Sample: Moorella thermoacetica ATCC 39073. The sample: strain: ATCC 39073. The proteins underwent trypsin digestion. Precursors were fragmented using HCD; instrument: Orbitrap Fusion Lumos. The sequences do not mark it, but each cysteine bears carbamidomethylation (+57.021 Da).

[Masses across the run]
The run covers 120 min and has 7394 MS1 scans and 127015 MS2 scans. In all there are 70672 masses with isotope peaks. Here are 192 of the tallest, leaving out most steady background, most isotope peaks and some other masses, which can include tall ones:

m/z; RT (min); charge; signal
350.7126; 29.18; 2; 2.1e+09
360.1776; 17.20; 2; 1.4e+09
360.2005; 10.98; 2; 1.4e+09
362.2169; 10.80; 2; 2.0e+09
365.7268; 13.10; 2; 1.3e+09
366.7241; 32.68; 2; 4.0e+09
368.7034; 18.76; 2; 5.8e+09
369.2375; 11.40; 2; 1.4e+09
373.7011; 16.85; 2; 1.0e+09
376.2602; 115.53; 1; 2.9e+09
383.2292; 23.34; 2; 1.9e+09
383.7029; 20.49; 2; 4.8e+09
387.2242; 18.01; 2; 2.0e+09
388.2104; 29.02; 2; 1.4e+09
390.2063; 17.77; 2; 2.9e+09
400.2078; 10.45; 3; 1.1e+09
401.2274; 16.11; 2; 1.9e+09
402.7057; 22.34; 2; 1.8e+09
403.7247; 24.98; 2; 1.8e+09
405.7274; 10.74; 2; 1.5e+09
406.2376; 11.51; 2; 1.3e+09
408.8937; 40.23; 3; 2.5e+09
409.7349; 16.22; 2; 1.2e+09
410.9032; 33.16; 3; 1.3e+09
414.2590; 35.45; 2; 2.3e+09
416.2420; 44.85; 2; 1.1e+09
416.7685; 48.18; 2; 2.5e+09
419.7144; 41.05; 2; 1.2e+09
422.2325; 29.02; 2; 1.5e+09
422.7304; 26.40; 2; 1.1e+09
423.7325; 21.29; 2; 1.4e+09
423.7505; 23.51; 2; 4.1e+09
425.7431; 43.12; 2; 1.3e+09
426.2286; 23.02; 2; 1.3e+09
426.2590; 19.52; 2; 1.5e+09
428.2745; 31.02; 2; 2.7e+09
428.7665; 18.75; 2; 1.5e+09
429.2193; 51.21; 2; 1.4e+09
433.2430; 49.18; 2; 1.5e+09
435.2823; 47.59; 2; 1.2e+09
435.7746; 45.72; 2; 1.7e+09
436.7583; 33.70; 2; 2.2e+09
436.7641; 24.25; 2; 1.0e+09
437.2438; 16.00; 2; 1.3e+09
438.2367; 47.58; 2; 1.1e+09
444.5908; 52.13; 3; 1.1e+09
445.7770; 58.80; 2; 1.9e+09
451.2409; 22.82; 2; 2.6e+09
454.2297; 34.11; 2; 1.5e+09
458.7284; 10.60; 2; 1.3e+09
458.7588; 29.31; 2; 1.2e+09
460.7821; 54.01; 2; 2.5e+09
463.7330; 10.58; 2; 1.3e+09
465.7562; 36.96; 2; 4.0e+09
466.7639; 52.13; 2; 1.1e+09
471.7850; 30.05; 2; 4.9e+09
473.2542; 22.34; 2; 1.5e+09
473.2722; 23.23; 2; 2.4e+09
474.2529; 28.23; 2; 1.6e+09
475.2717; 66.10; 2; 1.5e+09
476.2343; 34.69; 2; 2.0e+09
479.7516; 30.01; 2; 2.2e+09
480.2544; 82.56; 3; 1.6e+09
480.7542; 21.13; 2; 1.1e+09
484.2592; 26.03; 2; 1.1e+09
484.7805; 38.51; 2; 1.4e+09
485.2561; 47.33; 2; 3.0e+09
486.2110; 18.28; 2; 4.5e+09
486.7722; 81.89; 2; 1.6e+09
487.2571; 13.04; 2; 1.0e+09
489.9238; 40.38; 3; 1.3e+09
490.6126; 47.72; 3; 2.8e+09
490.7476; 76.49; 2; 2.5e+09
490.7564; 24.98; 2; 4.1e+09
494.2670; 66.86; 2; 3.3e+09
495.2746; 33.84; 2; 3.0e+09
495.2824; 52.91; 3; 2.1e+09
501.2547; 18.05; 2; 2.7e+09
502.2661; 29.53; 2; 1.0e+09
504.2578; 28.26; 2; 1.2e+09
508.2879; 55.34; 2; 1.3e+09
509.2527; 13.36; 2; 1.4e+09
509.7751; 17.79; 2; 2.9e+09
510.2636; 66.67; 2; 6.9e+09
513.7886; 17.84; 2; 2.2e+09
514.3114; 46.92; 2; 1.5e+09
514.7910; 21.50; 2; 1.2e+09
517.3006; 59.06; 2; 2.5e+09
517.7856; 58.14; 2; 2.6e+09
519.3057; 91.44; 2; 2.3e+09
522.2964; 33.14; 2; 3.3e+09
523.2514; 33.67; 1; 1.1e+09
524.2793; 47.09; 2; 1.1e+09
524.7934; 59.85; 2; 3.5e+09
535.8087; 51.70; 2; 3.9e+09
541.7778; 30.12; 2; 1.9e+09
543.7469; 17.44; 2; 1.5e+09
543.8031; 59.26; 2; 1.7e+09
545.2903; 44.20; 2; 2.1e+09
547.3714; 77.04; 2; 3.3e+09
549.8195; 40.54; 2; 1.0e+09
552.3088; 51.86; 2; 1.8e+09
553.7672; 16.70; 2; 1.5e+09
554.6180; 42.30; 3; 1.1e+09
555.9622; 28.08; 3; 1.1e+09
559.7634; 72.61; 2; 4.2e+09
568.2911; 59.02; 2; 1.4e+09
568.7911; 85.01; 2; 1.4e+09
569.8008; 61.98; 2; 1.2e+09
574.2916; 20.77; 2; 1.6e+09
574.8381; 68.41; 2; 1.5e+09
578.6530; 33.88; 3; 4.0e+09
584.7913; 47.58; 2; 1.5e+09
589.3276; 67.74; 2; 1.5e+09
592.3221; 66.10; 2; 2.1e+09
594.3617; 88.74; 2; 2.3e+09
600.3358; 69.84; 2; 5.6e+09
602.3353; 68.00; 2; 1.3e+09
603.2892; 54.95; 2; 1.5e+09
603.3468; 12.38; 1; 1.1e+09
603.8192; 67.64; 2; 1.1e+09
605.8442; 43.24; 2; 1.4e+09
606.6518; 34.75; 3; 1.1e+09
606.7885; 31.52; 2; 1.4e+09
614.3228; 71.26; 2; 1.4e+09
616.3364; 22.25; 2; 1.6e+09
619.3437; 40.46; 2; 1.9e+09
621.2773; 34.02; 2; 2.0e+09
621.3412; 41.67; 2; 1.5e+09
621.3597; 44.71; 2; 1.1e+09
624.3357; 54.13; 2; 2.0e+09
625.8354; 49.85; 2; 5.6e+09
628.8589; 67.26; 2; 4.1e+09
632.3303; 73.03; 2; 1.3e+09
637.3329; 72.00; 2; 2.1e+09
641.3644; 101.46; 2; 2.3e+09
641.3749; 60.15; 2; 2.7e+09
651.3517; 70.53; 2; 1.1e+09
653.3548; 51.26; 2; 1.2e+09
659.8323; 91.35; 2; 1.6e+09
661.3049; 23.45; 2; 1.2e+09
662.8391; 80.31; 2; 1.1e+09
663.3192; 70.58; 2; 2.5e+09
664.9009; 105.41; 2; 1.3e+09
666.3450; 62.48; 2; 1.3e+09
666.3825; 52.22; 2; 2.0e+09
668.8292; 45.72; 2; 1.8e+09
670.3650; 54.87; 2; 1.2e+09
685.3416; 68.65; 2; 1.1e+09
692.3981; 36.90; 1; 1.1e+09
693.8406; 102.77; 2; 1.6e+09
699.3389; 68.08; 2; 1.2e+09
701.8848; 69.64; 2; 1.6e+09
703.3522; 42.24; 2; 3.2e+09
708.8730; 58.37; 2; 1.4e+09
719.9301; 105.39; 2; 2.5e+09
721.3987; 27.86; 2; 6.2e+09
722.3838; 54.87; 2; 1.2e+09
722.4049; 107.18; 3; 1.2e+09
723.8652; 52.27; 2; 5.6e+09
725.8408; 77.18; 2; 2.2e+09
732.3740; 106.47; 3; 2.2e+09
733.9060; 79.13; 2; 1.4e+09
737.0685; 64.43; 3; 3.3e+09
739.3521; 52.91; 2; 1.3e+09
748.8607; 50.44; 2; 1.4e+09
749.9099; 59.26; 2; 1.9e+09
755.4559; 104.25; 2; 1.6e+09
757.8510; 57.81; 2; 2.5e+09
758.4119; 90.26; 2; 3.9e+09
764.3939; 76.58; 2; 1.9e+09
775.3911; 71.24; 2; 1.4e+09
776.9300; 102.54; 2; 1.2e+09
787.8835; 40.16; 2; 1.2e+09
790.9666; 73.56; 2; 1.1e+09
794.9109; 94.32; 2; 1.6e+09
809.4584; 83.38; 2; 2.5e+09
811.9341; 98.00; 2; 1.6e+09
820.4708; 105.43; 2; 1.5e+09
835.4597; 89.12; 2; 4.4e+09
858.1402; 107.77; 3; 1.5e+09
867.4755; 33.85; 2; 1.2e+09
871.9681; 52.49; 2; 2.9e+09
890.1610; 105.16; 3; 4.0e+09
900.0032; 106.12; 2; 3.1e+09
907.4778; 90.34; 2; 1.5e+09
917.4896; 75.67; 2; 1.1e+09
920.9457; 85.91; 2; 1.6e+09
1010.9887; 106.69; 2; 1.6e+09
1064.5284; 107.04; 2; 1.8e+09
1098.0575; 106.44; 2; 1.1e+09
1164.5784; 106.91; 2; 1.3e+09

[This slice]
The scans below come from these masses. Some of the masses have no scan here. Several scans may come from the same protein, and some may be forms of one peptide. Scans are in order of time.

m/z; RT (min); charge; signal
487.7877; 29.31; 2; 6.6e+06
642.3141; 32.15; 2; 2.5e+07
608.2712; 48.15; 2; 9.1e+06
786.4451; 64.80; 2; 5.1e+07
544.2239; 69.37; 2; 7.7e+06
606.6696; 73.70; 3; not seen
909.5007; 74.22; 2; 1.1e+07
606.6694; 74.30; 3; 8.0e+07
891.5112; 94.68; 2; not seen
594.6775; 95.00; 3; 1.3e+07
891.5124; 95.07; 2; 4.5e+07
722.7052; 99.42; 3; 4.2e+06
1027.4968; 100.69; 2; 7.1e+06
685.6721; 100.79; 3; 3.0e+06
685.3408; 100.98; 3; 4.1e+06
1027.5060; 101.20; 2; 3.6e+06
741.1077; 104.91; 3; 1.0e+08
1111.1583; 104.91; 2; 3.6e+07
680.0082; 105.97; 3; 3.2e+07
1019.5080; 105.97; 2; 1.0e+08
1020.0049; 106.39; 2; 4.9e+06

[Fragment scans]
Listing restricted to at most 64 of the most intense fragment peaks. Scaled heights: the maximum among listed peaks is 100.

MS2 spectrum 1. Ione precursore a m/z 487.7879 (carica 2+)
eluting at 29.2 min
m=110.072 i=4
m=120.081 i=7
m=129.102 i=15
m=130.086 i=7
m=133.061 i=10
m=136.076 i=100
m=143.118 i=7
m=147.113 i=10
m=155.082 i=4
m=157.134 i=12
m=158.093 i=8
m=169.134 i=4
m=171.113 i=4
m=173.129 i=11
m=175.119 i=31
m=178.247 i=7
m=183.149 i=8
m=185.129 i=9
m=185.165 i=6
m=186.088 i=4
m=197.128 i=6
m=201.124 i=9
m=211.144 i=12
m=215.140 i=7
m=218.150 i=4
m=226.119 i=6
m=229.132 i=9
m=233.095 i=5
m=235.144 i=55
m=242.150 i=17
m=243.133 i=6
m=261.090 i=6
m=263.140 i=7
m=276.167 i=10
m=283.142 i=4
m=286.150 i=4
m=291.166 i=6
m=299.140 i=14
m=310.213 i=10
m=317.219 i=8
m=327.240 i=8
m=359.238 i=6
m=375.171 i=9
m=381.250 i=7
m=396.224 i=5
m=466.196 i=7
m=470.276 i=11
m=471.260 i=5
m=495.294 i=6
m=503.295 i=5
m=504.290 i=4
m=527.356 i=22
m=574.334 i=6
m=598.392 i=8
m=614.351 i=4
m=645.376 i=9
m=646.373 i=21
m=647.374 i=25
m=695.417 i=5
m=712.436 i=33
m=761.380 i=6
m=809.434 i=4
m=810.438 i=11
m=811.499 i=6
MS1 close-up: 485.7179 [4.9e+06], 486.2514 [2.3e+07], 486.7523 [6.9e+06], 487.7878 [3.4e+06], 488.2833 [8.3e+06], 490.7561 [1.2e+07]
Leading candidate: YVNAPLVAK
Probability: 99%
Protein: D-3-phosphoglycerate dehydrogenase (Moth_0020, Q2RMH9)
Fragment annotation:
- 129.102: y1-H2O
- 130.086: y1-NH3
- 136.076: imm. Y
- 143.118: VA-CO internal
- 147.113: y1
- 158.093: NA-CO internal
- 171.113: VA internal
- 183.149: PL-CO internal
- 186.088: NA internal
- 201.124: y2-NH3
- 211.144: PL internal
- 218.150: y2
- 235.144: a2
- 263.140: b2
- 283.142: NAP internal
- 310.213: PLV internal
- 317.219: y3
- 381.250: APLV internal
- 396.224: NAPL internal
- 527.356: y5
- 598.392: y6
- 712.436: y7
- 811.499: y8

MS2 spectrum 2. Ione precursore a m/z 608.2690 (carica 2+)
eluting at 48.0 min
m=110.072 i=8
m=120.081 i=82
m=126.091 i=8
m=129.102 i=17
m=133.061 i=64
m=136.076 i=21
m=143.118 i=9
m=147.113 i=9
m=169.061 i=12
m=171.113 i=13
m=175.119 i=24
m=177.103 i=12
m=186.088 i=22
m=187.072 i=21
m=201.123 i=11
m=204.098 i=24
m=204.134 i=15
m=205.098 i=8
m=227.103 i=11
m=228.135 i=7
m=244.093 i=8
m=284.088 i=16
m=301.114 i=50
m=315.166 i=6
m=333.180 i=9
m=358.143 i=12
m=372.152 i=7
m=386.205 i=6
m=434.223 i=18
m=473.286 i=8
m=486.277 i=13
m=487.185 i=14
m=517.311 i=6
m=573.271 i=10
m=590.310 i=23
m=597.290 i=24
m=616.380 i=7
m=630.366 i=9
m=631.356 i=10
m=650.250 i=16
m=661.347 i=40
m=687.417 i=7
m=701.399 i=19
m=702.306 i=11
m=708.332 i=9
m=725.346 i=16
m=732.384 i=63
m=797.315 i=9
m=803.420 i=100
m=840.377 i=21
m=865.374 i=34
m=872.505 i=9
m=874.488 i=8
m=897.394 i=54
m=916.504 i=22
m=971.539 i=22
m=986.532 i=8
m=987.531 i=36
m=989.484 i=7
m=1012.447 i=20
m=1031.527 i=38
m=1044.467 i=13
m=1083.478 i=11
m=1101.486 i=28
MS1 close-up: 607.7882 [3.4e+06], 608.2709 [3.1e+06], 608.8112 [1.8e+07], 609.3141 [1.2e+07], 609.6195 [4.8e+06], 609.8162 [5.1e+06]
Leading candidate: KSPEMEYFAN
Probability: 99%
Protein: D-3-phosphoglycerate dehydrogenase (Moth_0020, Q2RMH9)
Fragment annotation:
- 120.081: imm. F
- 133.061: y1
- 136.076: imm. Y
- 186.088: y2-H2O
- 187.072: y2-NH3
- 204.098: y2
- 358.143: PEM internal
- 487.185: PEME internal
- 573.271: b5
- 650.250: PEMEY internal
- 797.315: PEMEYF internal
- 865.374: b7
- 1012.447: b8
- 1083.478: b9

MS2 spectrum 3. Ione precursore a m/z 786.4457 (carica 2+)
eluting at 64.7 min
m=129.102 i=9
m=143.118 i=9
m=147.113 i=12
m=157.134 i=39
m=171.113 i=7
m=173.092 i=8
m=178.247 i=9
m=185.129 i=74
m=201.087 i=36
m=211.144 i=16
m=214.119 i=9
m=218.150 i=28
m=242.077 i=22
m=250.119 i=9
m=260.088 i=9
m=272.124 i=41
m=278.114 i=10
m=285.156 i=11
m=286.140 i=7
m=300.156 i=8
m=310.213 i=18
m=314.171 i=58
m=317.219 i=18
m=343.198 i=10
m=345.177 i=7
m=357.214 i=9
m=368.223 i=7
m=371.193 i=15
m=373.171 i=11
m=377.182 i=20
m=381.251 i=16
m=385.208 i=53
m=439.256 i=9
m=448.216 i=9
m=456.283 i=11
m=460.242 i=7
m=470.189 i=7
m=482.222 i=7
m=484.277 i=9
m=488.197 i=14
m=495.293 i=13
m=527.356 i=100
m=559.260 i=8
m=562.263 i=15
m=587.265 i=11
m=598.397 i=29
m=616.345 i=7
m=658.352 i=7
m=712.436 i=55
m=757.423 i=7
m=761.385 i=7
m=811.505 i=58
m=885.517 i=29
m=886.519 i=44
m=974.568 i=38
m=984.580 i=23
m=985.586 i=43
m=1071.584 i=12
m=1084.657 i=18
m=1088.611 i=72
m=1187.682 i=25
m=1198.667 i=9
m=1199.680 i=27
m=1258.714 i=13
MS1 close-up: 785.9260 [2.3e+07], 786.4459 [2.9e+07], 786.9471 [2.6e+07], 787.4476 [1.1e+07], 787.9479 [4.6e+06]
Against scan 1, this peptide measures about 597.32 Da heavier. Shared peaks include scan 1's y1, y2, y3, y5, y6, y7 and y8.
Leading candidate: LAEAVNYVNAPLVAK
Probability: 99%
Protein: D-3-phosphoglycerate dehydrogenase (Moth_0020, Q2RMH9)
Fragment annotation:
- 129.102: y1-H2O
- 143.118: AV-CO internal
- 147.113: y1
- 157.134: a2
- 171.113: AV internal
- 173.092: AE-CO internal
- 185.129: b2
- 201.087: AE internal
- 211.144: PL internal
- 214.119: VN internal
- 218.150: y2
- 250.119: NY-CO internal
- 272.124: AEA internal
- 278.114: NY internal
- 285.156: AVN internal
- 300.156: EAV internal
- 310.213: PLV internal
- 314.171: b3
- 317.219: y3
- 357.214: a4
- 371.193: AEAV internal
- 377.182: VNY internal
- 381.251: APLV internal
- 385.208: b4
- 448.216: AVNY internal
- 456.283: a5
- 484.277: b5
- 527.356: y5
- 598.397: y6
- 712.436: y7
- 761.385: b7
- 811.505: y8
- 974.568: y9
- 1071.584: y10-NH3
- 1088.611: y10
- 1187.682: y11
- 1258.714: y12

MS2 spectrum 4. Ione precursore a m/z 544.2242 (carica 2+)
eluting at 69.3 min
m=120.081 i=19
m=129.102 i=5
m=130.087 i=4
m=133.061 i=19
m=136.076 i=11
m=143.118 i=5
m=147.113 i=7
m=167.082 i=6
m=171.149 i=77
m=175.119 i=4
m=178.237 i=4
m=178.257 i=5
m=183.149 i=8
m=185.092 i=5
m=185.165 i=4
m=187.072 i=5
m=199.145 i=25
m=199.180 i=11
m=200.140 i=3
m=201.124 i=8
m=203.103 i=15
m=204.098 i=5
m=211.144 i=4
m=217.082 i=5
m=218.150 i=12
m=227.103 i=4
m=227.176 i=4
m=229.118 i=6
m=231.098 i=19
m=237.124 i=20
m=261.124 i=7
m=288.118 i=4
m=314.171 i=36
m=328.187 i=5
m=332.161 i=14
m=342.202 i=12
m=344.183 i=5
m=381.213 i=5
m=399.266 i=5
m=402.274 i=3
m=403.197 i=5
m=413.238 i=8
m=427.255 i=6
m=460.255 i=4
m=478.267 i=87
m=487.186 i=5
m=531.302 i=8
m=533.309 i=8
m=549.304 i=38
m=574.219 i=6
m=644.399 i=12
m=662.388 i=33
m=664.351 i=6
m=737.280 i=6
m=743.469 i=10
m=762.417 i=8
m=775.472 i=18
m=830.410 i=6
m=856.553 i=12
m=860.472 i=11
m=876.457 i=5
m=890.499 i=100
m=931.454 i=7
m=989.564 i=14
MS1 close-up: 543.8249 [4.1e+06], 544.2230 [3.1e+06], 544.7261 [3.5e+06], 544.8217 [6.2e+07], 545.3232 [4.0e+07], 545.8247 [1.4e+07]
Against scan 2, the neutral mass is about 128.09 Da lighter. The peaks in common include scan 2's y1 and y2. Shifted by that mass: that scan's b7 to 737.280 (b6 here).
Leading candidate: SPEMEYFAN
Probability: 75%
Protein: D-3-phosphoglycerate dehydrogenase (Moth_0020, Q2RMH9), if the peptide is right
Fragment annotation:
- 120.081: imm. F
- 133.061: y1
- 136.076: imm. Y
- 167.082: b2-H2O
- 185.092: b2
- 187.072: y2-NH3
- 204.098: y2
- 574.219: b5
- 737.280: b6

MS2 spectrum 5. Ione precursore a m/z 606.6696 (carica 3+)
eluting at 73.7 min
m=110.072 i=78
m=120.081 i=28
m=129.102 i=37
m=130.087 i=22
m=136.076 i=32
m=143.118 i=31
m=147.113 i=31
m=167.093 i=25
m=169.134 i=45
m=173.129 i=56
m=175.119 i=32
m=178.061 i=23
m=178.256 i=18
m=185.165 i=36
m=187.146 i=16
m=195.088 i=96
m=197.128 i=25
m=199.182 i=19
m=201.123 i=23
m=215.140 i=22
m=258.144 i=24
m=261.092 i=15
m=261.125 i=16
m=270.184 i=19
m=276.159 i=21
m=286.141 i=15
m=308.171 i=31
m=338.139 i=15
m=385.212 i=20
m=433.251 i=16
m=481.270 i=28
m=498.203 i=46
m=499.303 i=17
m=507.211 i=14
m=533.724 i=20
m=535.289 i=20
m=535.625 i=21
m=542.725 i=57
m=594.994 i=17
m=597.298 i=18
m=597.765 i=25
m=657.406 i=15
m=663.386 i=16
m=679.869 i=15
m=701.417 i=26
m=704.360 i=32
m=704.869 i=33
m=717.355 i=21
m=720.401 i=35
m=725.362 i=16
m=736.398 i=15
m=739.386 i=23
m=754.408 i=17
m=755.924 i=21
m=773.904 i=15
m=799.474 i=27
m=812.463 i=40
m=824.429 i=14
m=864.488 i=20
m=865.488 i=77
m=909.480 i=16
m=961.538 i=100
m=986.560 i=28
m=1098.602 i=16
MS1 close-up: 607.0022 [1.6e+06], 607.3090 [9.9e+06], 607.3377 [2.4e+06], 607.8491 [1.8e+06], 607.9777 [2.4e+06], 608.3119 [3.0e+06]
Leading candidate: GHLAEVLHPYLQLAEK
Probability: 99%
Protein: D-3-phosphoglycerate dehydrogenase (Moth_0020, Q2RMH9)
Fragment annotation:
- 110.072: imm. H
- 129.102: y1-H2O
- 130.087: y1-NH3
- 136.076: imm. Y
- 147.113: y1
- 167.093: a2
- 195.088: b2
- 258.144: y2-H2O
- 276.159: y2
- 308.171: b3
- 481.270: y8(2+)
- 679.869: b12(2+)
- 701.417: y6
- 720.401: b7
- 736.398: b13(2+)
- 755.924: y13(2+)
- 812.463: y14(2+)
- 864.488: y7
- 961.538: y8
- 1098.602: y9

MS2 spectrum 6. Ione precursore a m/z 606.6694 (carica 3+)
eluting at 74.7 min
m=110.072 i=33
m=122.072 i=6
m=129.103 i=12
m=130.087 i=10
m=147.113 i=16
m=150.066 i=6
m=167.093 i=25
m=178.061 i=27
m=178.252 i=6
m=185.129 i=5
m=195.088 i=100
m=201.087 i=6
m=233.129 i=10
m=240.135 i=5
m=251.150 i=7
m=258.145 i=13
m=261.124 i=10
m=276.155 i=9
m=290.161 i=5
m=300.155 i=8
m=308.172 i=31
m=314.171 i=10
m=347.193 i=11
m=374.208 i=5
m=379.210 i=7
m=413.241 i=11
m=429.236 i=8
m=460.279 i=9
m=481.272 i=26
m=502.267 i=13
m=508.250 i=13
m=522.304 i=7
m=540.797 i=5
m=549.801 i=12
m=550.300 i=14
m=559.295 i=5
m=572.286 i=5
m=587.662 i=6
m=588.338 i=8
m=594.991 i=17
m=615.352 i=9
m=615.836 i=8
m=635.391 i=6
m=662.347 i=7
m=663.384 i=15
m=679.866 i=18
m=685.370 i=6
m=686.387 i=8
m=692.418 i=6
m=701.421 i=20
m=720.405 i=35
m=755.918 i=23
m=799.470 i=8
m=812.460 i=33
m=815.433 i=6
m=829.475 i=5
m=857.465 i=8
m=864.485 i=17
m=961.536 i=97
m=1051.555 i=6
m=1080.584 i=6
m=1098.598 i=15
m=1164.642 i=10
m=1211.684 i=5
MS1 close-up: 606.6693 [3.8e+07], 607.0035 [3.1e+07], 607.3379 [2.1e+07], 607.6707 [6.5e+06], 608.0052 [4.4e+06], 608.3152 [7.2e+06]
The same precursor as scan 5. The peaks in common include scan 5's y2, y6, y7, y8, y8(2+), y9, y13(2+) and y14(2+).
Leading candidate: GHLAEVLHPYLQLAEK
Probability: 99%
Protein: D-3-phosphoglycerate dehydrogenase (Moth_0020, Q2RMH9)
Fragment annotation:
- 110.072: imm. H
- 129.103: y1-H2O
- 130.087: y1-NH3
- 147.113: y1
- 167.093: a2
- 185.129: LA internal
- 195.088: b2
- 201.087: AE internal
- 233.129: PY-CO internal
- 251.150: HL internal
- 258.145: y2-H2O
- 261.124: PY internal
- 276.155: y2
- 290.161: b3-H2O
- 300.155: AEV internal
- 308.172: b3
- 314.171: LAE internal
- 347.193: y3
- 374.208: PYL internal
- 379.210: b4
- 413.241: LAEV internal
- 429.236: b8(2+)
- 460.279: y4
- 481.272: y8(2+)
- 502.267: PYLQ internal
- 508.250: b5
- 540.797: y9-H2O(2+)
- 549.801: y9(2+)
- 550.300: y9(2+) isotope
- 559.295: b10(2+)
- 587.662: y15(3+)
- 588.338: y5
- 615.352: PYLQL internal
- 615.836: b11(2+)
- 679.866: b12(2+)
- 686.387: PYLQLA internal
- 701.421: y6
- 720.405: b7
- 755.918: y13(2+)
- 812.460: y14(2+)
- 829.475: a8
- 857.465: b8
- 864.485: y7
- 961.536: y8
- 1080.584: y9-H2O
- 1098.598: y9
- 1211.684: y10

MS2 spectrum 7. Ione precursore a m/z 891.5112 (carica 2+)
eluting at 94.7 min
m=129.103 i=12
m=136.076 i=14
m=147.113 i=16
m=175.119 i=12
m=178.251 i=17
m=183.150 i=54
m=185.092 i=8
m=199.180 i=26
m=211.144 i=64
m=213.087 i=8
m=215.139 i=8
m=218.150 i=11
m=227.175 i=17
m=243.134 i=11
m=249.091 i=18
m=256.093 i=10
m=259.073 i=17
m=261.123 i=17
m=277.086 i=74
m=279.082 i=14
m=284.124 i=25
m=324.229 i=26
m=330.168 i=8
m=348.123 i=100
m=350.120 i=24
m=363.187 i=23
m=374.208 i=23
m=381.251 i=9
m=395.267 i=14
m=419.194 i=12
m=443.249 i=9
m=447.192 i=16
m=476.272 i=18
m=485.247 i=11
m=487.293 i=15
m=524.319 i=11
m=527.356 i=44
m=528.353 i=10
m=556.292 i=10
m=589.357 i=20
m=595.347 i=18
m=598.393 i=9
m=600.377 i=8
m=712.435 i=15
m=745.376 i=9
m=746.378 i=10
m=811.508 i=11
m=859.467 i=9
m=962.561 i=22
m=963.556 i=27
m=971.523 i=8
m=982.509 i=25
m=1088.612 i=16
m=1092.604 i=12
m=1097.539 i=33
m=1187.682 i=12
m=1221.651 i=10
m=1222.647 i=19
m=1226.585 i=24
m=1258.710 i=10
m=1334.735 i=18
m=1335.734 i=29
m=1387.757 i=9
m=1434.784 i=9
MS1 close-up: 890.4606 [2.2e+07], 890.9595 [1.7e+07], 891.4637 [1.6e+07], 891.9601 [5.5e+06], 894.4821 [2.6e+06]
Relative to scan 3, the neutral mass is about 210.13 Da heavier. Shared peaks include scan 3's y2, y5, y6, y7, y8, y10, y11 and y12. Moved by the same mass: scan 3's b2 to 395.267 (b4 here), b4 to 595.347 (b6 here), b7 to 971.523 (b9 here).
Leading candidate: PLLAEAVNYVNAPLVAK
Probability: 99%
Protein: D-3-phosphoglycerate dehydrogenase (Moth_0020, Q2RMH9)
Fragment annotation:
- 129.103: y1-H2O
- 136.076: imm. Y
- 147.113: y1
- 183.150: a2
- 211.144: b2
- 218.150: y2
- 324.229: b3
- 381.251: APLV internal
- 395.267: b4
- 527.356: y5
- 595.347: b6
- 598.393: y6
- 712.435: y7
- 811.508: y8
- 971.523: b9
- 1088.612: y10
- 1187.682: y11
- 1258.710: y12
- 1387.757: y13

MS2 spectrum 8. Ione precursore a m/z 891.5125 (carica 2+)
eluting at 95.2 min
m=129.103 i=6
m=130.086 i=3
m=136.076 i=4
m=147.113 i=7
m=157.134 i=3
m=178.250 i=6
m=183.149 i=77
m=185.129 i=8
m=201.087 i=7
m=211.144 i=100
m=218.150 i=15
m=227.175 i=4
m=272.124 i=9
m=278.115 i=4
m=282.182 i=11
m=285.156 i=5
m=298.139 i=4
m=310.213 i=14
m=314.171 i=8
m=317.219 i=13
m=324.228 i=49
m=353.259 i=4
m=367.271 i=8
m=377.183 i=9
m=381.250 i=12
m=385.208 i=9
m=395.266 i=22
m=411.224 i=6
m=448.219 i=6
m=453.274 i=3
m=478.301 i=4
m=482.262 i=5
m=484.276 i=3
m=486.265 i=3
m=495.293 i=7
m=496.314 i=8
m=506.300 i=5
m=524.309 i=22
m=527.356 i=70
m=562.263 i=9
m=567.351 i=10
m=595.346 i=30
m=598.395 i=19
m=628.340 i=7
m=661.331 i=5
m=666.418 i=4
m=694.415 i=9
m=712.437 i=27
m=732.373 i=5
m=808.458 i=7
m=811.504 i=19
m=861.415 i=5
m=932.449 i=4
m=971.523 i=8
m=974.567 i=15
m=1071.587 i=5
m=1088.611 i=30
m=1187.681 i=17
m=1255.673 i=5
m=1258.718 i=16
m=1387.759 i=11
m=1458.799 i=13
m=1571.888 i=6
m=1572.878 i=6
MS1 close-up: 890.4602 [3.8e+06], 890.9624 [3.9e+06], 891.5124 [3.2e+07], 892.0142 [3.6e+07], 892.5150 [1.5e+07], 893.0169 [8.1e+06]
The same precursor as scan 7 and at about the same time. The peaks in common include that scan's y5, y6, y7, y8, y10, y11, y12 and y13.
Leading candidate: PLLAEAVNYVNAPLVAK
Probability: 99%
Protein: D-3-phosphoglycerate dehydrogenase (Moth_0020, Q2RMH9)
Fragment annotation:
- 129.103: y1-H2O
- 130.086: y1-NH3
- 136.076: imm. Y
- 147.113: y1
- 157.134: LA-CO internal
- 183.149: a2
- 185.129: LA internal
- 201.087: AE internal
- 211.144: b2
- 218.150: y2
- 227.175: LL internal
- 272.124: AEA internal
- 278.115: NY internal
- 282.182: APL internal
- 285.156: AVN internal
- 310.213: PLV internal
- 314.171: LAE internal
- 317.219: y3
- 324.228: b3
- 367.271: a4
- 377.183: VNY internal
- 381.250: APLV internal
- 385.208: LAEA internal
- 395.266: b4
- 448.219: AVNY internal
- 496.314: a5
- 506.300: b5-H2O
- 524.309: b5
- 527.356: y5
- 567.351: a6
- 595.346: b6
- 598.395: y6
- 666.418: a7
- 694.415: b7
- 712.437: y7
- 808.458: b8
- 811.504: y8
- 971.523: b9
- 974.567: y9
- 1071.587: y10-NH3
- 1088.611: y10
- 1187.681: y11
- 1255.673: b12
- 1258.718: y12
- 1387.759: y13
- 1458.799: y14
- 1571.888: y15

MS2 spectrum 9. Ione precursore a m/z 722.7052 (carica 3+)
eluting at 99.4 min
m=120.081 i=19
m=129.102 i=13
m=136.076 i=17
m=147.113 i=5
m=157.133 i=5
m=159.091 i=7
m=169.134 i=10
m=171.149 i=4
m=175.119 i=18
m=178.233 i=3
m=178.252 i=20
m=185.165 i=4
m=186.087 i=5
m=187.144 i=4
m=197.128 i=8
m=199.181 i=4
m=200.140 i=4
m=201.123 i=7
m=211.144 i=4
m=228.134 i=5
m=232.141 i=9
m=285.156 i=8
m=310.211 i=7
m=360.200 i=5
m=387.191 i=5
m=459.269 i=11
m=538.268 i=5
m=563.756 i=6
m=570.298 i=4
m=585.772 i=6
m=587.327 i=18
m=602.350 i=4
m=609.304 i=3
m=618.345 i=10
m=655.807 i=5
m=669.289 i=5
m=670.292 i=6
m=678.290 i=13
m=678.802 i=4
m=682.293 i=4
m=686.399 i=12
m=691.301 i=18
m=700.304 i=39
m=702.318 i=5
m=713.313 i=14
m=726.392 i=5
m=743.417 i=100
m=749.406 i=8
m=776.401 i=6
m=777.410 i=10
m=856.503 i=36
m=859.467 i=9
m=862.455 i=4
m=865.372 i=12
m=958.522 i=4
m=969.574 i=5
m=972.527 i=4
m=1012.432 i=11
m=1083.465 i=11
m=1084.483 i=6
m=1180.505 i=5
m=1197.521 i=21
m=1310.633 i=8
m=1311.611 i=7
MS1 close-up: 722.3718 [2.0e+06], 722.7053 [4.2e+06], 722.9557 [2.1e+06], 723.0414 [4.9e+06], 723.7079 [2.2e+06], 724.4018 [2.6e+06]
Compared with scan 2, this peptide measures about 950.57 Da heavier. Recurring here: scan 2's b7, b8 and b9.
Leading candidate: KSPEMEYFANLIGVQVQGR
Probability: 99%
Protein: D-3-phosphoglycerate dehydrogenase (Moth_0020, Q2RMH9)
Fragment annotation:
- 120.081: imm. F
- 136.076: imm. Y
- 175.119: y1
- 186.087: AN internal
- 200.140: NL-CO internal
- 228.134: NL internal
- 232.141: y2
- 285.156: GVQ internal
- 360.200: y3
- 459.269: y4
- 570.298: y5-NH3
- 587.327: y5
- 655.807: b11(2+)
- 686.399: y6
- 702.318: b6
- 726.392: y7-NH3
- 743.417: y7
- 856.503: y8
- 865.372: b7
- 969.574: y9
- 1012.432: b8
- 1083.465: b9
- 1180.505: b10-NH3
- 1197.521: b10
- 1310.633: b11

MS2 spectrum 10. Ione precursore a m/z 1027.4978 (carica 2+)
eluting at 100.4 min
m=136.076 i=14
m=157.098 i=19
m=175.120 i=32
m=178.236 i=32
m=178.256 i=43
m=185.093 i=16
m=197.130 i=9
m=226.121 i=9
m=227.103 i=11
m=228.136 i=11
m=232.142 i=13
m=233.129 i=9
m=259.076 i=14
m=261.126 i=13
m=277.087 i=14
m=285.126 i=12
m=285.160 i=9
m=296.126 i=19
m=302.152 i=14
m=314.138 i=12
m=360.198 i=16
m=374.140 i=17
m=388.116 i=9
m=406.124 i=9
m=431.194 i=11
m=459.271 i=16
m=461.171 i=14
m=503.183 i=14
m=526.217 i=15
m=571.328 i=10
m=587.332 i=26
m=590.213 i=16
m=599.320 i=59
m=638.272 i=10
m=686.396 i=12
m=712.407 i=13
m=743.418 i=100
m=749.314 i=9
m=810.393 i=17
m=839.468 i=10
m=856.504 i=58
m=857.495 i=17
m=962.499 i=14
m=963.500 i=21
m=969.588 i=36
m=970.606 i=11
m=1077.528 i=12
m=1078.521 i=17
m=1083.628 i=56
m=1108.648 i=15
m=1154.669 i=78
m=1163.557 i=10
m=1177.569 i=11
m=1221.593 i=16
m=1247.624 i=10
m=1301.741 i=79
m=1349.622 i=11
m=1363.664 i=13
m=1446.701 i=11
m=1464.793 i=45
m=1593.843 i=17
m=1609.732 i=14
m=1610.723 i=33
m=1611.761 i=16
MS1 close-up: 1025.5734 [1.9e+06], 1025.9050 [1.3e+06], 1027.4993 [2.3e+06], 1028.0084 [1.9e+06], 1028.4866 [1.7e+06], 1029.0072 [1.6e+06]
Compared with scan 9, this peptide measures about 112.11 Da lighter. Shared peaks include scan 9's y2, y3, y4, y5, y6, y7, y8 and y9. Shifted by that mass: that scan's b6 to 590.213 (b5 here).
Leading candidate: SPEM[Oxidation]EYFANLIGVQVQGR
Probability: 90%
Protein: D-3-phosphoglycerate dehydrogenase (Moth_0020, Q2RMH9)
Fragment annotation:
- 136.076: imm. Y
- 157.098: a2
- 175.120: y1
- 185.093: b2
- 227.103: PE internal
- 228.136: NL internal
- 232.142: y2
- 259.076: EM[Oxidation]-H2O internal
- 277.087: EM[Oxidation] internal
- 285.160: GVQ internal
- 296.126: b3-H2O
- 314.138: b3
- 360.198: y3
- 374.140: PEM[Oxidation] internal
- 459.271: y4
- 461.171: b4
- 503.183: PEM[Oxidation]E internal
- 526.217: b5-CH4SO
- 587.332: y5
- 590.213: b5
- 686.396: y6
- 743.418: y7
- 839.468: y8-NH3
- 856.504: y8
- 969.588: y9
- 1083.628: y10
- 1154.669: y11
- 1301.741: y12
- 1464.793: y13
- 1593.843: y14

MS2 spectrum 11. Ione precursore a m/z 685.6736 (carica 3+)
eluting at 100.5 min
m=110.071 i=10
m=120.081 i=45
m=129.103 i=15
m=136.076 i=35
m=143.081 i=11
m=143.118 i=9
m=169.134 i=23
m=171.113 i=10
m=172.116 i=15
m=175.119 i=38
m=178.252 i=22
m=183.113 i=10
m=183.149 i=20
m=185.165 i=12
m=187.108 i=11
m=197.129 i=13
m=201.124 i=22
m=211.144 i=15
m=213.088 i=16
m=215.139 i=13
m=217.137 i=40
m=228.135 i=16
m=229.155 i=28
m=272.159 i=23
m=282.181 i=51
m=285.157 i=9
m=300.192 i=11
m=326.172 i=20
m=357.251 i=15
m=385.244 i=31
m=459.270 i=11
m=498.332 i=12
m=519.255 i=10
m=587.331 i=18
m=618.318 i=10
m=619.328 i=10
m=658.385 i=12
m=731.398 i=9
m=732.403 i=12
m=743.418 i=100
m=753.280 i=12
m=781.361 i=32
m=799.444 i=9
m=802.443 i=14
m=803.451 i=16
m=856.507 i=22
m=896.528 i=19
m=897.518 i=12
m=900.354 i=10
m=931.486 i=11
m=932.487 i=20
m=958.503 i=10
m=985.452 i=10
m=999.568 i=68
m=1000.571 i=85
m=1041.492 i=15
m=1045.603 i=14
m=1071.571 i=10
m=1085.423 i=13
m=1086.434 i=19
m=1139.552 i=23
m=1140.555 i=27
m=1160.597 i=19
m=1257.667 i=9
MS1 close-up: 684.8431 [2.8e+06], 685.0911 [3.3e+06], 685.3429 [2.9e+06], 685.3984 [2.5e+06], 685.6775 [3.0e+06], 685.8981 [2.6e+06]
Leading candidate: SPEM[Oxidation]EYFANLIGVQVQGR selected as M+1
Probability: 90%
Protein: D-3-phosphoglycerate dehydrogenase (Moth_0020, Q2RMH9)
Fragment annotation:
- 120.081: imm. F
- 136.076: imm. Y
- 175.119: y1
- 285.157: GVQ internal
- 459.270: y4
- 587.331: y5
- 743.418: y7
- 753.280: b6
- 856.507: y8
- 900.354: b7
- 1085.423: b9
- 1086.434: b9 isotope

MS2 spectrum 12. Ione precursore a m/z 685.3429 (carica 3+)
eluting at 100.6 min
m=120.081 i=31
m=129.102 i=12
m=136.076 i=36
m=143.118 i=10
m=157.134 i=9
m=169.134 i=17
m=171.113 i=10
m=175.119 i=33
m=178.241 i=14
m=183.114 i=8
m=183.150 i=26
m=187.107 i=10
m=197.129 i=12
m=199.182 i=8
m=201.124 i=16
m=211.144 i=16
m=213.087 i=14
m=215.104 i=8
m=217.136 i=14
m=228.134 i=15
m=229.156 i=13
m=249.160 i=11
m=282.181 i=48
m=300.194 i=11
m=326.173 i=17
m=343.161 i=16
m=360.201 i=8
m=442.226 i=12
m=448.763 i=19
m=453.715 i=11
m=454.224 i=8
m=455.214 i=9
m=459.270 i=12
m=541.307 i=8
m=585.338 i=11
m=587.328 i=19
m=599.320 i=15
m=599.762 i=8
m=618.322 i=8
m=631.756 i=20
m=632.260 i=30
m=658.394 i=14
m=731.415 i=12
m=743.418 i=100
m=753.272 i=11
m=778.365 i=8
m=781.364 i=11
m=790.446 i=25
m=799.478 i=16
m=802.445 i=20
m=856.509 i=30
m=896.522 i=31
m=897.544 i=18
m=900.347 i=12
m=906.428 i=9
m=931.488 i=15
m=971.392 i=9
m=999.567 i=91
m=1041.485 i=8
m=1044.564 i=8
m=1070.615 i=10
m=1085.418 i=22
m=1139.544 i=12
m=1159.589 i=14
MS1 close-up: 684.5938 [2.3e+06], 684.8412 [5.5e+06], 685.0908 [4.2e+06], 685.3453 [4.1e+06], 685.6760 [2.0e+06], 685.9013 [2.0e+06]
The same neutral mass as scan 10, in a different charge state and at about the same time. Shared peaks include that scan's y1, y3, y4, y5, y7 and y8.
Leading candidate: SPEM[Oxidation]EYFANLIGVQVQGR
Probability: 90%
Protein: D-3-phosphoglycerate dehydrogenase (Moth_0020, Q2RMH9)
Fragment annotation:
- 120.081: imm. F
- 136.076: imm. Y
- 175.119: y1
- 360.201: y3
- 459.270: y4
- 587.328: y5
- 743.418: y7
- 753.272: b6
- 856.509: y8
- 900.347: b7
- 971.392: b8
- 1085.418: b9

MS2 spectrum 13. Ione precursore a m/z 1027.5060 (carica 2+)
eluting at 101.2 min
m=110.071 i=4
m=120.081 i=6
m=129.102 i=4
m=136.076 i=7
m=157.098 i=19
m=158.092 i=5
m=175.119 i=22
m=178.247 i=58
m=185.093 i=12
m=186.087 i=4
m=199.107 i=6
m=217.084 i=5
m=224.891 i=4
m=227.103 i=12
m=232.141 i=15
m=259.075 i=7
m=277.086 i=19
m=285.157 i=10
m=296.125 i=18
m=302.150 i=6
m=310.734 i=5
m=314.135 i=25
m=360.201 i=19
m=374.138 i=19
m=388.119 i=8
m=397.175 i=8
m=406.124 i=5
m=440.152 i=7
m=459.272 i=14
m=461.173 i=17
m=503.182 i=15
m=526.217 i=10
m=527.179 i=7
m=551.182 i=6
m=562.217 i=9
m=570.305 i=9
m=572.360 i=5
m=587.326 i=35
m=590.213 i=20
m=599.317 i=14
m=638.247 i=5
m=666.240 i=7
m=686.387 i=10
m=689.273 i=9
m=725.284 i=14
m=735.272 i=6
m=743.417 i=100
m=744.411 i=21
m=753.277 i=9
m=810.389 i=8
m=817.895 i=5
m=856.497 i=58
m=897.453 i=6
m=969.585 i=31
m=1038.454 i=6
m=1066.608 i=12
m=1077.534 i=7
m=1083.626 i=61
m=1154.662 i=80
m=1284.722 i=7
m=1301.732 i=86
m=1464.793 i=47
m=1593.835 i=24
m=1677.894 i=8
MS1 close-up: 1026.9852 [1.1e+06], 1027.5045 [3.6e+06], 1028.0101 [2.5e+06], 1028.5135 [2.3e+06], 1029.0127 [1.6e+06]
The same neutral mass as scan 12, in a different charge state. Shared peaks include that scan's b6, y1, y3, y4, y5, y7 and y8.
Leading candidate: SPEM[Oxidation]EYFANLIGVQVQGR
Probability: 99%
Protein: D-3-phosphoglycerate dehydrogenase (Moth_0020, Q2RMH9)
Fragment annotation:
- 120.081: imm. F
- 136.076: imm. Y
- 157.098: a2
- 158.092: y1-NH3
- 175.119: y1
- 185.093: b2
- 186.087: AN internal
- 199.107: PE-CO internal
- 227.103: PE internal
- 232.141: y2
- 259.075: EM[Oxidation]-H2O internal
- 277.086: EM[Oxidation] internal
- 285.157: GVQ internal
- 296.125: b3-H2O
- 314.135: b3
- 360.201: y3
- 374.138: PEM[Oxidation] internal
- 397.175: b4-CH4SO
- 459.272: y4
- 461.173: b4
- 503.182: PEM[Oxidation]E internal
- 526.217: b5-CH4SO
- 562.217: a5
- 570.305: y5-NH3
- 587.326: y5
- 590.213: b5
- 666.240: PEM[Oxidation]EY internal
- 686.387: y6
- 689.273: b6-CH4SO
- 725.284: a6
- 735.272: b6-H2O
- 743.417: y7
- 753.277: b6
- 856.497: y8
- 969.585: y9
- 1066.608: y10-NH3
- 1083.626: y10
- 1154.662: y11
- 1284.722: y12-NH3
- 1301.732: y12
- 1464.793: y13
- 1593.835: y14

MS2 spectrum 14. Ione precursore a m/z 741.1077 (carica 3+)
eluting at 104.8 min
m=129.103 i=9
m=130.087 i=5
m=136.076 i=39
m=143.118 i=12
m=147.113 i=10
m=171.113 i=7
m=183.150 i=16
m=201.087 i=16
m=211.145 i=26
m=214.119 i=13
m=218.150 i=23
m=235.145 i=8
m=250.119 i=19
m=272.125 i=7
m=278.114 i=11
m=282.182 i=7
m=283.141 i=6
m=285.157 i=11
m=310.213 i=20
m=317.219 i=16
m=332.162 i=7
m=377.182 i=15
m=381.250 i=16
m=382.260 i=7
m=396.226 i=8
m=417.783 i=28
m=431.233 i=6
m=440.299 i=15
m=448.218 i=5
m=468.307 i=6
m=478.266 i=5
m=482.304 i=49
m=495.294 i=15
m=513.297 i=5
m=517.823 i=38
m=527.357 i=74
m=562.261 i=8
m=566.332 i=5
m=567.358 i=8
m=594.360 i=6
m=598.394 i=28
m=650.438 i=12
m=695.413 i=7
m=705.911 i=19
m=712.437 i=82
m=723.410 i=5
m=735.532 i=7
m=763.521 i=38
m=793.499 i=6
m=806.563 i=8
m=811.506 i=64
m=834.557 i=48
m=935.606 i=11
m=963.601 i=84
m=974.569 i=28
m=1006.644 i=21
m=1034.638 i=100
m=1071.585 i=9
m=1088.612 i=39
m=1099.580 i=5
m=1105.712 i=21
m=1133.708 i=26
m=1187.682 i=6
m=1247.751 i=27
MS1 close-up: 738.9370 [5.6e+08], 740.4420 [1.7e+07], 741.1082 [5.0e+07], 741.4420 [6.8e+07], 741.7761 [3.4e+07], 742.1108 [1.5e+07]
Relative to scan 8, this peptide measures about 439.29 Da heavier. Shared peaks include that scan's y3, y5, y6, y7, y8, y9, y10 and y11. Shifted by that mass: that scan's b2 to 650.438 (b6 here), b3 to 763.521 (b7 here), b4 to 834.557 (b8 here), b5 to 963.601 (b9 here), b6 to 1034.638 (b10 here).
Leading candidate: GLLRPLLAEAVNYVNAPLVAK
Probability: 99%
Protein: D-3-phosphoglycerate dehydrogenase (Moth_0020, Q2RMH9)
Fragment annotation:
- 129.103: y1-H2O
- 130.087: y1-NH3
- 136.076: imm. Y
- 143.118: a2
- 147.113: y1
- 171.113: b2
- 183.150: PL-CO internal
- 201.087: AE internal
- 211.145: PL internal
- 214.119: VN internal
- 218.150: y2
- 250.119: NY-CO internal
- 272.125: AEA internal
- 278.114: NY internal
- 282.182: APL internal
- 283.141: NAP internal
- 285.157: AVN internal
- 310.213: PLV internal
- 317.219: y3
- 377.182: VNY internal
- 381.250: APLV internal
- 382.260: b7(2+)
- 396.226: NAPL internal
- 417.783: b8(2+)
- 440.299: b4
- 448.218: AVNY internal
- 482.304: b9(2+)
- 517.823: b10(2+)
- 527.357: y5
- 567.358: b11(2+)
- 598.394: y6
- 650.438: b6
- 695.413: y7-NH3
- 705.911: b13(2+)
- 712.437: y7
- 763.521: b7
- 806.563: a8
- 811.506: y8
- 834.557: b8
- 935.606: a9
- 963.601: b9
- 974.569: y9
- 1006.644: a10
- 1034.638: b10
- 1071.585: y10-NH3
- 1088.612: y10
- 1105.712: a11
- 1133.708: b11
- 1187.682: y11
- 1247.751: b12

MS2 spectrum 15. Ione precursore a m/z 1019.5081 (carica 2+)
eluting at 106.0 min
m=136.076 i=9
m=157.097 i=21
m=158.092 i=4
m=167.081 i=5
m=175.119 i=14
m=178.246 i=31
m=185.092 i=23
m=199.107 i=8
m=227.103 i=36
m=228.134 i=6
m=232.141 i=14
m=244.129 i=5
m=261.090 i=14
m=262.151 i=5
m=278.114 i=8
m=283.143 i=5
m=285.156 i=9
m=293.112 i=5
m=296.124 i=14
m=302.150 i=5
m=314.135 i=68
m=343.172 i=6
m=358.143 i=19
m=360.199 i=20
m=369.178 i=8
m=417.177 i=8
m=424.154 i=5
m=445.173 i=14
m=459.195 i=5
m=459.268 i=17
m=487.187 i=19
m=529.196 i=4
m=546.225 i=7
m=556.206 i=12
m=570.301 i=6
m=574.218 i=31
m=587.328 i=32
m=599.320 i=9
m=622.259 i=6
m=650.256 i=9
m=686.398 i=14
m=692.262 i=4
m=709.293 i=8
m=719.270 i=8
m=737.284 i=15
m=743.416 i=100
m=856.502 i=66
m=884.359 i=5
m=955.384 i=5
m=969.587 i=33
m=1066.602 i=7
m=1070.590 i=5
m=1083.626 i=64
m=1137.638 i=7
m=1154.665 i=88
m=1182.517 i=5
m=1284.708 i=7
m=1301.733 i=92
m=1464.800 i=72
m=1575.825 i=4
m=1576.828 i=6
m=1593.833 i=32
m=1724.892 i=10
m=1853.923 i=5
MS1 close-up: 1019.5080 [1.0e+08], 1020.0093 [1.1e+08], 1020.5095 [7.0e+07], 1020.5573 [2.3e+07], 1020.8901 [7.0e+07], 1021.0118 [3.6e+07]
Relative to scan 10, this peptide measures about 15.98 Da lighter. Recurring here: that scan's y7, y8, y9, y10, y11, y12, y13 and y14.
Leading candidate: SPEMEYFANLIGVQVQGR
Probability: 99%
Protein: D-3-phosphoglycerate dehydrogenase (Moth_0020, Q2RMH9)
Fragment annotation:
- 136.076: imm. Y
- 157.097: a2
- 158.092: y1-NH3
- 167.081: b2-H2O
- 175.119: y1
- 185.092: b2
- 199.107: PE-CO internal
- 227.103: PE internal
- 228.134: NL internal
- 232.141: y2
- 261.090: EM internal
- 285.156: GVQ internal
- 293.112: EY internal
- 296.124: b3-H2O
- 314.135: b3
- 343.172: y3-NH3
- 358.143: PEM internal
- 360.199: y3
- 417.177: a4
- 424.154: MEY internal
- 445.173: b4
- 459.268: y4
- 487.187: PEME internal
- 546.225: a5
- 556.206: b5-H2O
- 570.301: y5-NH3
- 574.218: b5
- 587.328: y5
- 686.398: y6
- 719.270: b6-H2O
- 737.284: b6
- 743.416: y7
- 856.502: y8
- 884.359: b7
- 955.384: b8
- 969.587: y9
- 1066.602: y10-NH3
- 1083.626: y10
- 1137.638: y11-NH3
- 1154.665: y11
- 1182.517: b10
- 1284.708: y12-NH3
- 1301.733: y12
- 1464.800: y13
- 1575.825: y14-H2O
- 1576.828: y14-NH3
- 1593.833: y14
- 1724.892: y15
- 1853.923: y16

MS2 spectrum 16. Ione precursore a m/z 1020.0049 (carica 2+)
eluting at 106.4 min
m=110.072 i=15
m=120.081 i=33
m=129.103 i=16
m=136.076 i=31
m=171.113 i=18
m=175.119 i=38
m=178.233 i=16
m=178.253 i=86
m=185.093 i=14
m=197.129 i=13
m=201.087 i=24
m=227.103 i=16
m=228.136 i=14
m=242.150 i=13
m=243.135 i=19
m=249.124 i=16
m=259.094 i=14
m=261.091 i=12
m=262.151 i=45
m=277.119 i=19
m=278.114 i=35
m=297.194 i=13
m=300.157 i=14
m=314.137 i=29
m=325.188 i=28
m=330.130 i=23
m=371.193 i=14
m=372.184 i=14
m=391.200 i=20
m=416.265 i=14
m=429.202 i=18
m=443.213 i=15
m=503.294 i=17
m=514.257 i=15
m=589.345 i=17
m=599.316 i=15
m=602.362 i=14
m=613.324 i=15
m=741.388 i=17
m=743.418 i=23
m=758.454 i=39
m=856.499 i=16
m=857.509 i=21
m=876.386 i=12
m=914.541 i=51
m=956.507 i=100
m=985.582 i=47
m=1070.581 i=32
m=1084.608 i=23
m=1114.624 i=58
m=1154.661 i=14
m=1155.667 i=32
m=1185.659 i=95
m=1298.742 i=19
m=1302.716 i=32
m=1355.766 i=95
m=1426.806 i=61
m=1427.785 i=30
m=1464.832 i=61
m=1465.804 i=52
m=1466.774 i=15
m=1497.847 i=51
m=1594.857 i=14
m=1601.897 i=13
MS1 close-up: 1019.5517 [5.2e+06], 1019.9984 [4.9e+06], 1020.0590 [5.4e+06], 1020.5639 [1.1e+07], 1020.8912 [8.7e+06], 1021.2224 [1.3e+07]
Compared with scan 15, this peptide measures about 0.99 Da heavier. The peaks in common include that scan's b2, b3, y1, y7 and y8. Shifted by that mass: that scan's y10 to 1084.608, y11 to 1155.667, y12 to 1302.716, y13 to 1465.804.
Leading candidate: SPEMEYFAN[Deamidated]LIGVQVQGR
Probability: 95%
Protein: D-3-phosphoglycerate dehydrogenase (Moth_0020, Q2RMH9)
Fragment annotation:
- 120.081: imm. F
- 136.076: imm. Y
- 175.119: y1
- 185.093: b2
- 314.137: b3
- 743.418: y7
- 856.499: y8
- 1084.608: y10
- 1155.667: y11
- 1302.716: y12
- 1465.804: y13

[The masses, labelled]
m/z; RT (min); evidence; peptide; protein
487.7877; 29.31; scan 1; YVNAPLVAK; D-3-phosphoglycerate dehydrogenase (Q2RMH9)
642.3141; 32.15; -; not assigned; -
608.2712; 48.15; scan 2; KSPEMEYFAN; D-3-phosphoglycerate dehydrogenase (Q2RMH9)
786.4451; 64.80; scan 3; LAEAVNYVNAPLVAK; D-3-phosphoglycerate dehydrogenase (Q2RMH9)
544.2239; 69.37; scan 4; SPEMEYFAN (uncertain); D-3-phosphoglycerate dehydrogenase (Q2RMH9), if the peptide is right
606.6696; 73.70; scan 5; GHLAEVLHPYLQLAEK; D-3-phosphoglycerate dehydrogenase (Q2RMH9)
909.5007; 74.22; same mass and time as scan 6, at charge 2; GHLAEVLHPYLQLAEK; D-3-phosphoglycerate dehydrogenase (Q2RMH9)
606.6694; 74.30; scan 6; GHLAEVLHPYLQLAEK; D-3-phosphoglycerate dehydrogenase (Q2RMH9)
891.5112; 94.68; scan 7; PLLAEAVNYVNAPLVAK; D-3-phosphoglycerate dehydrogenase (Q2RMH9)
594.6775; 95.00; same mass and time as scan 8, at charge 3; PLLAEAVNYVNAPLVAK; D-3-phosphoglycerate dehydrogenase (Q2RMH9)
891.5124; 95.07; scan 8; PLLAEAVNYVNAPLVAK; D-3-phosphoglycerate dehydrogenase (Q2RMH9)
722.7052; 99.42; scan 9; KSPEMEYFANLIGVQVQGR; D-3-phosphoglycerate dehydrogenase (Q2RMH9)
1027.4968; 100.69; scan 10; SPEM[Oxidation]EYFANLIGVQVQGR; D-3-phosphoglycerate dehydrogenase (Q2RMH9)
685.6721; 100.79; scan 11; SPEM[Oxidation]EYFANLIGVQVQGR selected as M+1; D-3-phosphoglycerate dehydrogenase (Q2RMH9)
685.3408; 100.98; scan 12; SPEM[Oxidation]EYFANLIGVQVQGR; D-3-phosphoglycerate dehydrogenase (Q2RMH9)
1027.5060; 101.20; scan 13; SPEM[Oxidation]EYFANLIGVQVQGR; D-3-phosphoglycerate dehydrogenase (Q2RMH9)
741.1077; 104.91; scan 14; GLLRPLLAEAVNYVNAPLVAK; D-3-phosphoglycerate dehydrogenase (Q2RMH9)
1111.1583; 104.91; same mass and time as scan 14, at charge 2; GLLRPLLAEAVNYVNAPLVAK; D-3-phosphoglycerate dehydrogenase (Q2RMH9)
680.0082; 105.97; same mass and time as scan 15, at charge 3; SPEMEYFANLIGVQVQGR; D-3-phosphoglycerate dehydrogenase (Q2RMH9)
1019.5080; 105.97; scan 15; SPEMEYFANLIGVQVQGR; D-3-phosphoglycerate dehydrogenase (Q2RMH9)
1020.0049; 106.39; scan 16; SPEMEYFAN[Deamidated]LIGVQVQGR; D-3-phosphoglycerate dehydrogenase (Q2RMH9)

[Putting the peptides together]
- Scans 1, 2, 3, 5, 6, 7, 8, 9, 10, 11, 12, 13, 14, 15 and 16: 8 peptides of D-3-phosphoglycerate dehydrogenase (Moth_0020, Q2RMH9). These scans cover residues 317-332, 371-391 and 401-419 of its 525 residues. Scan 4 may belong here too.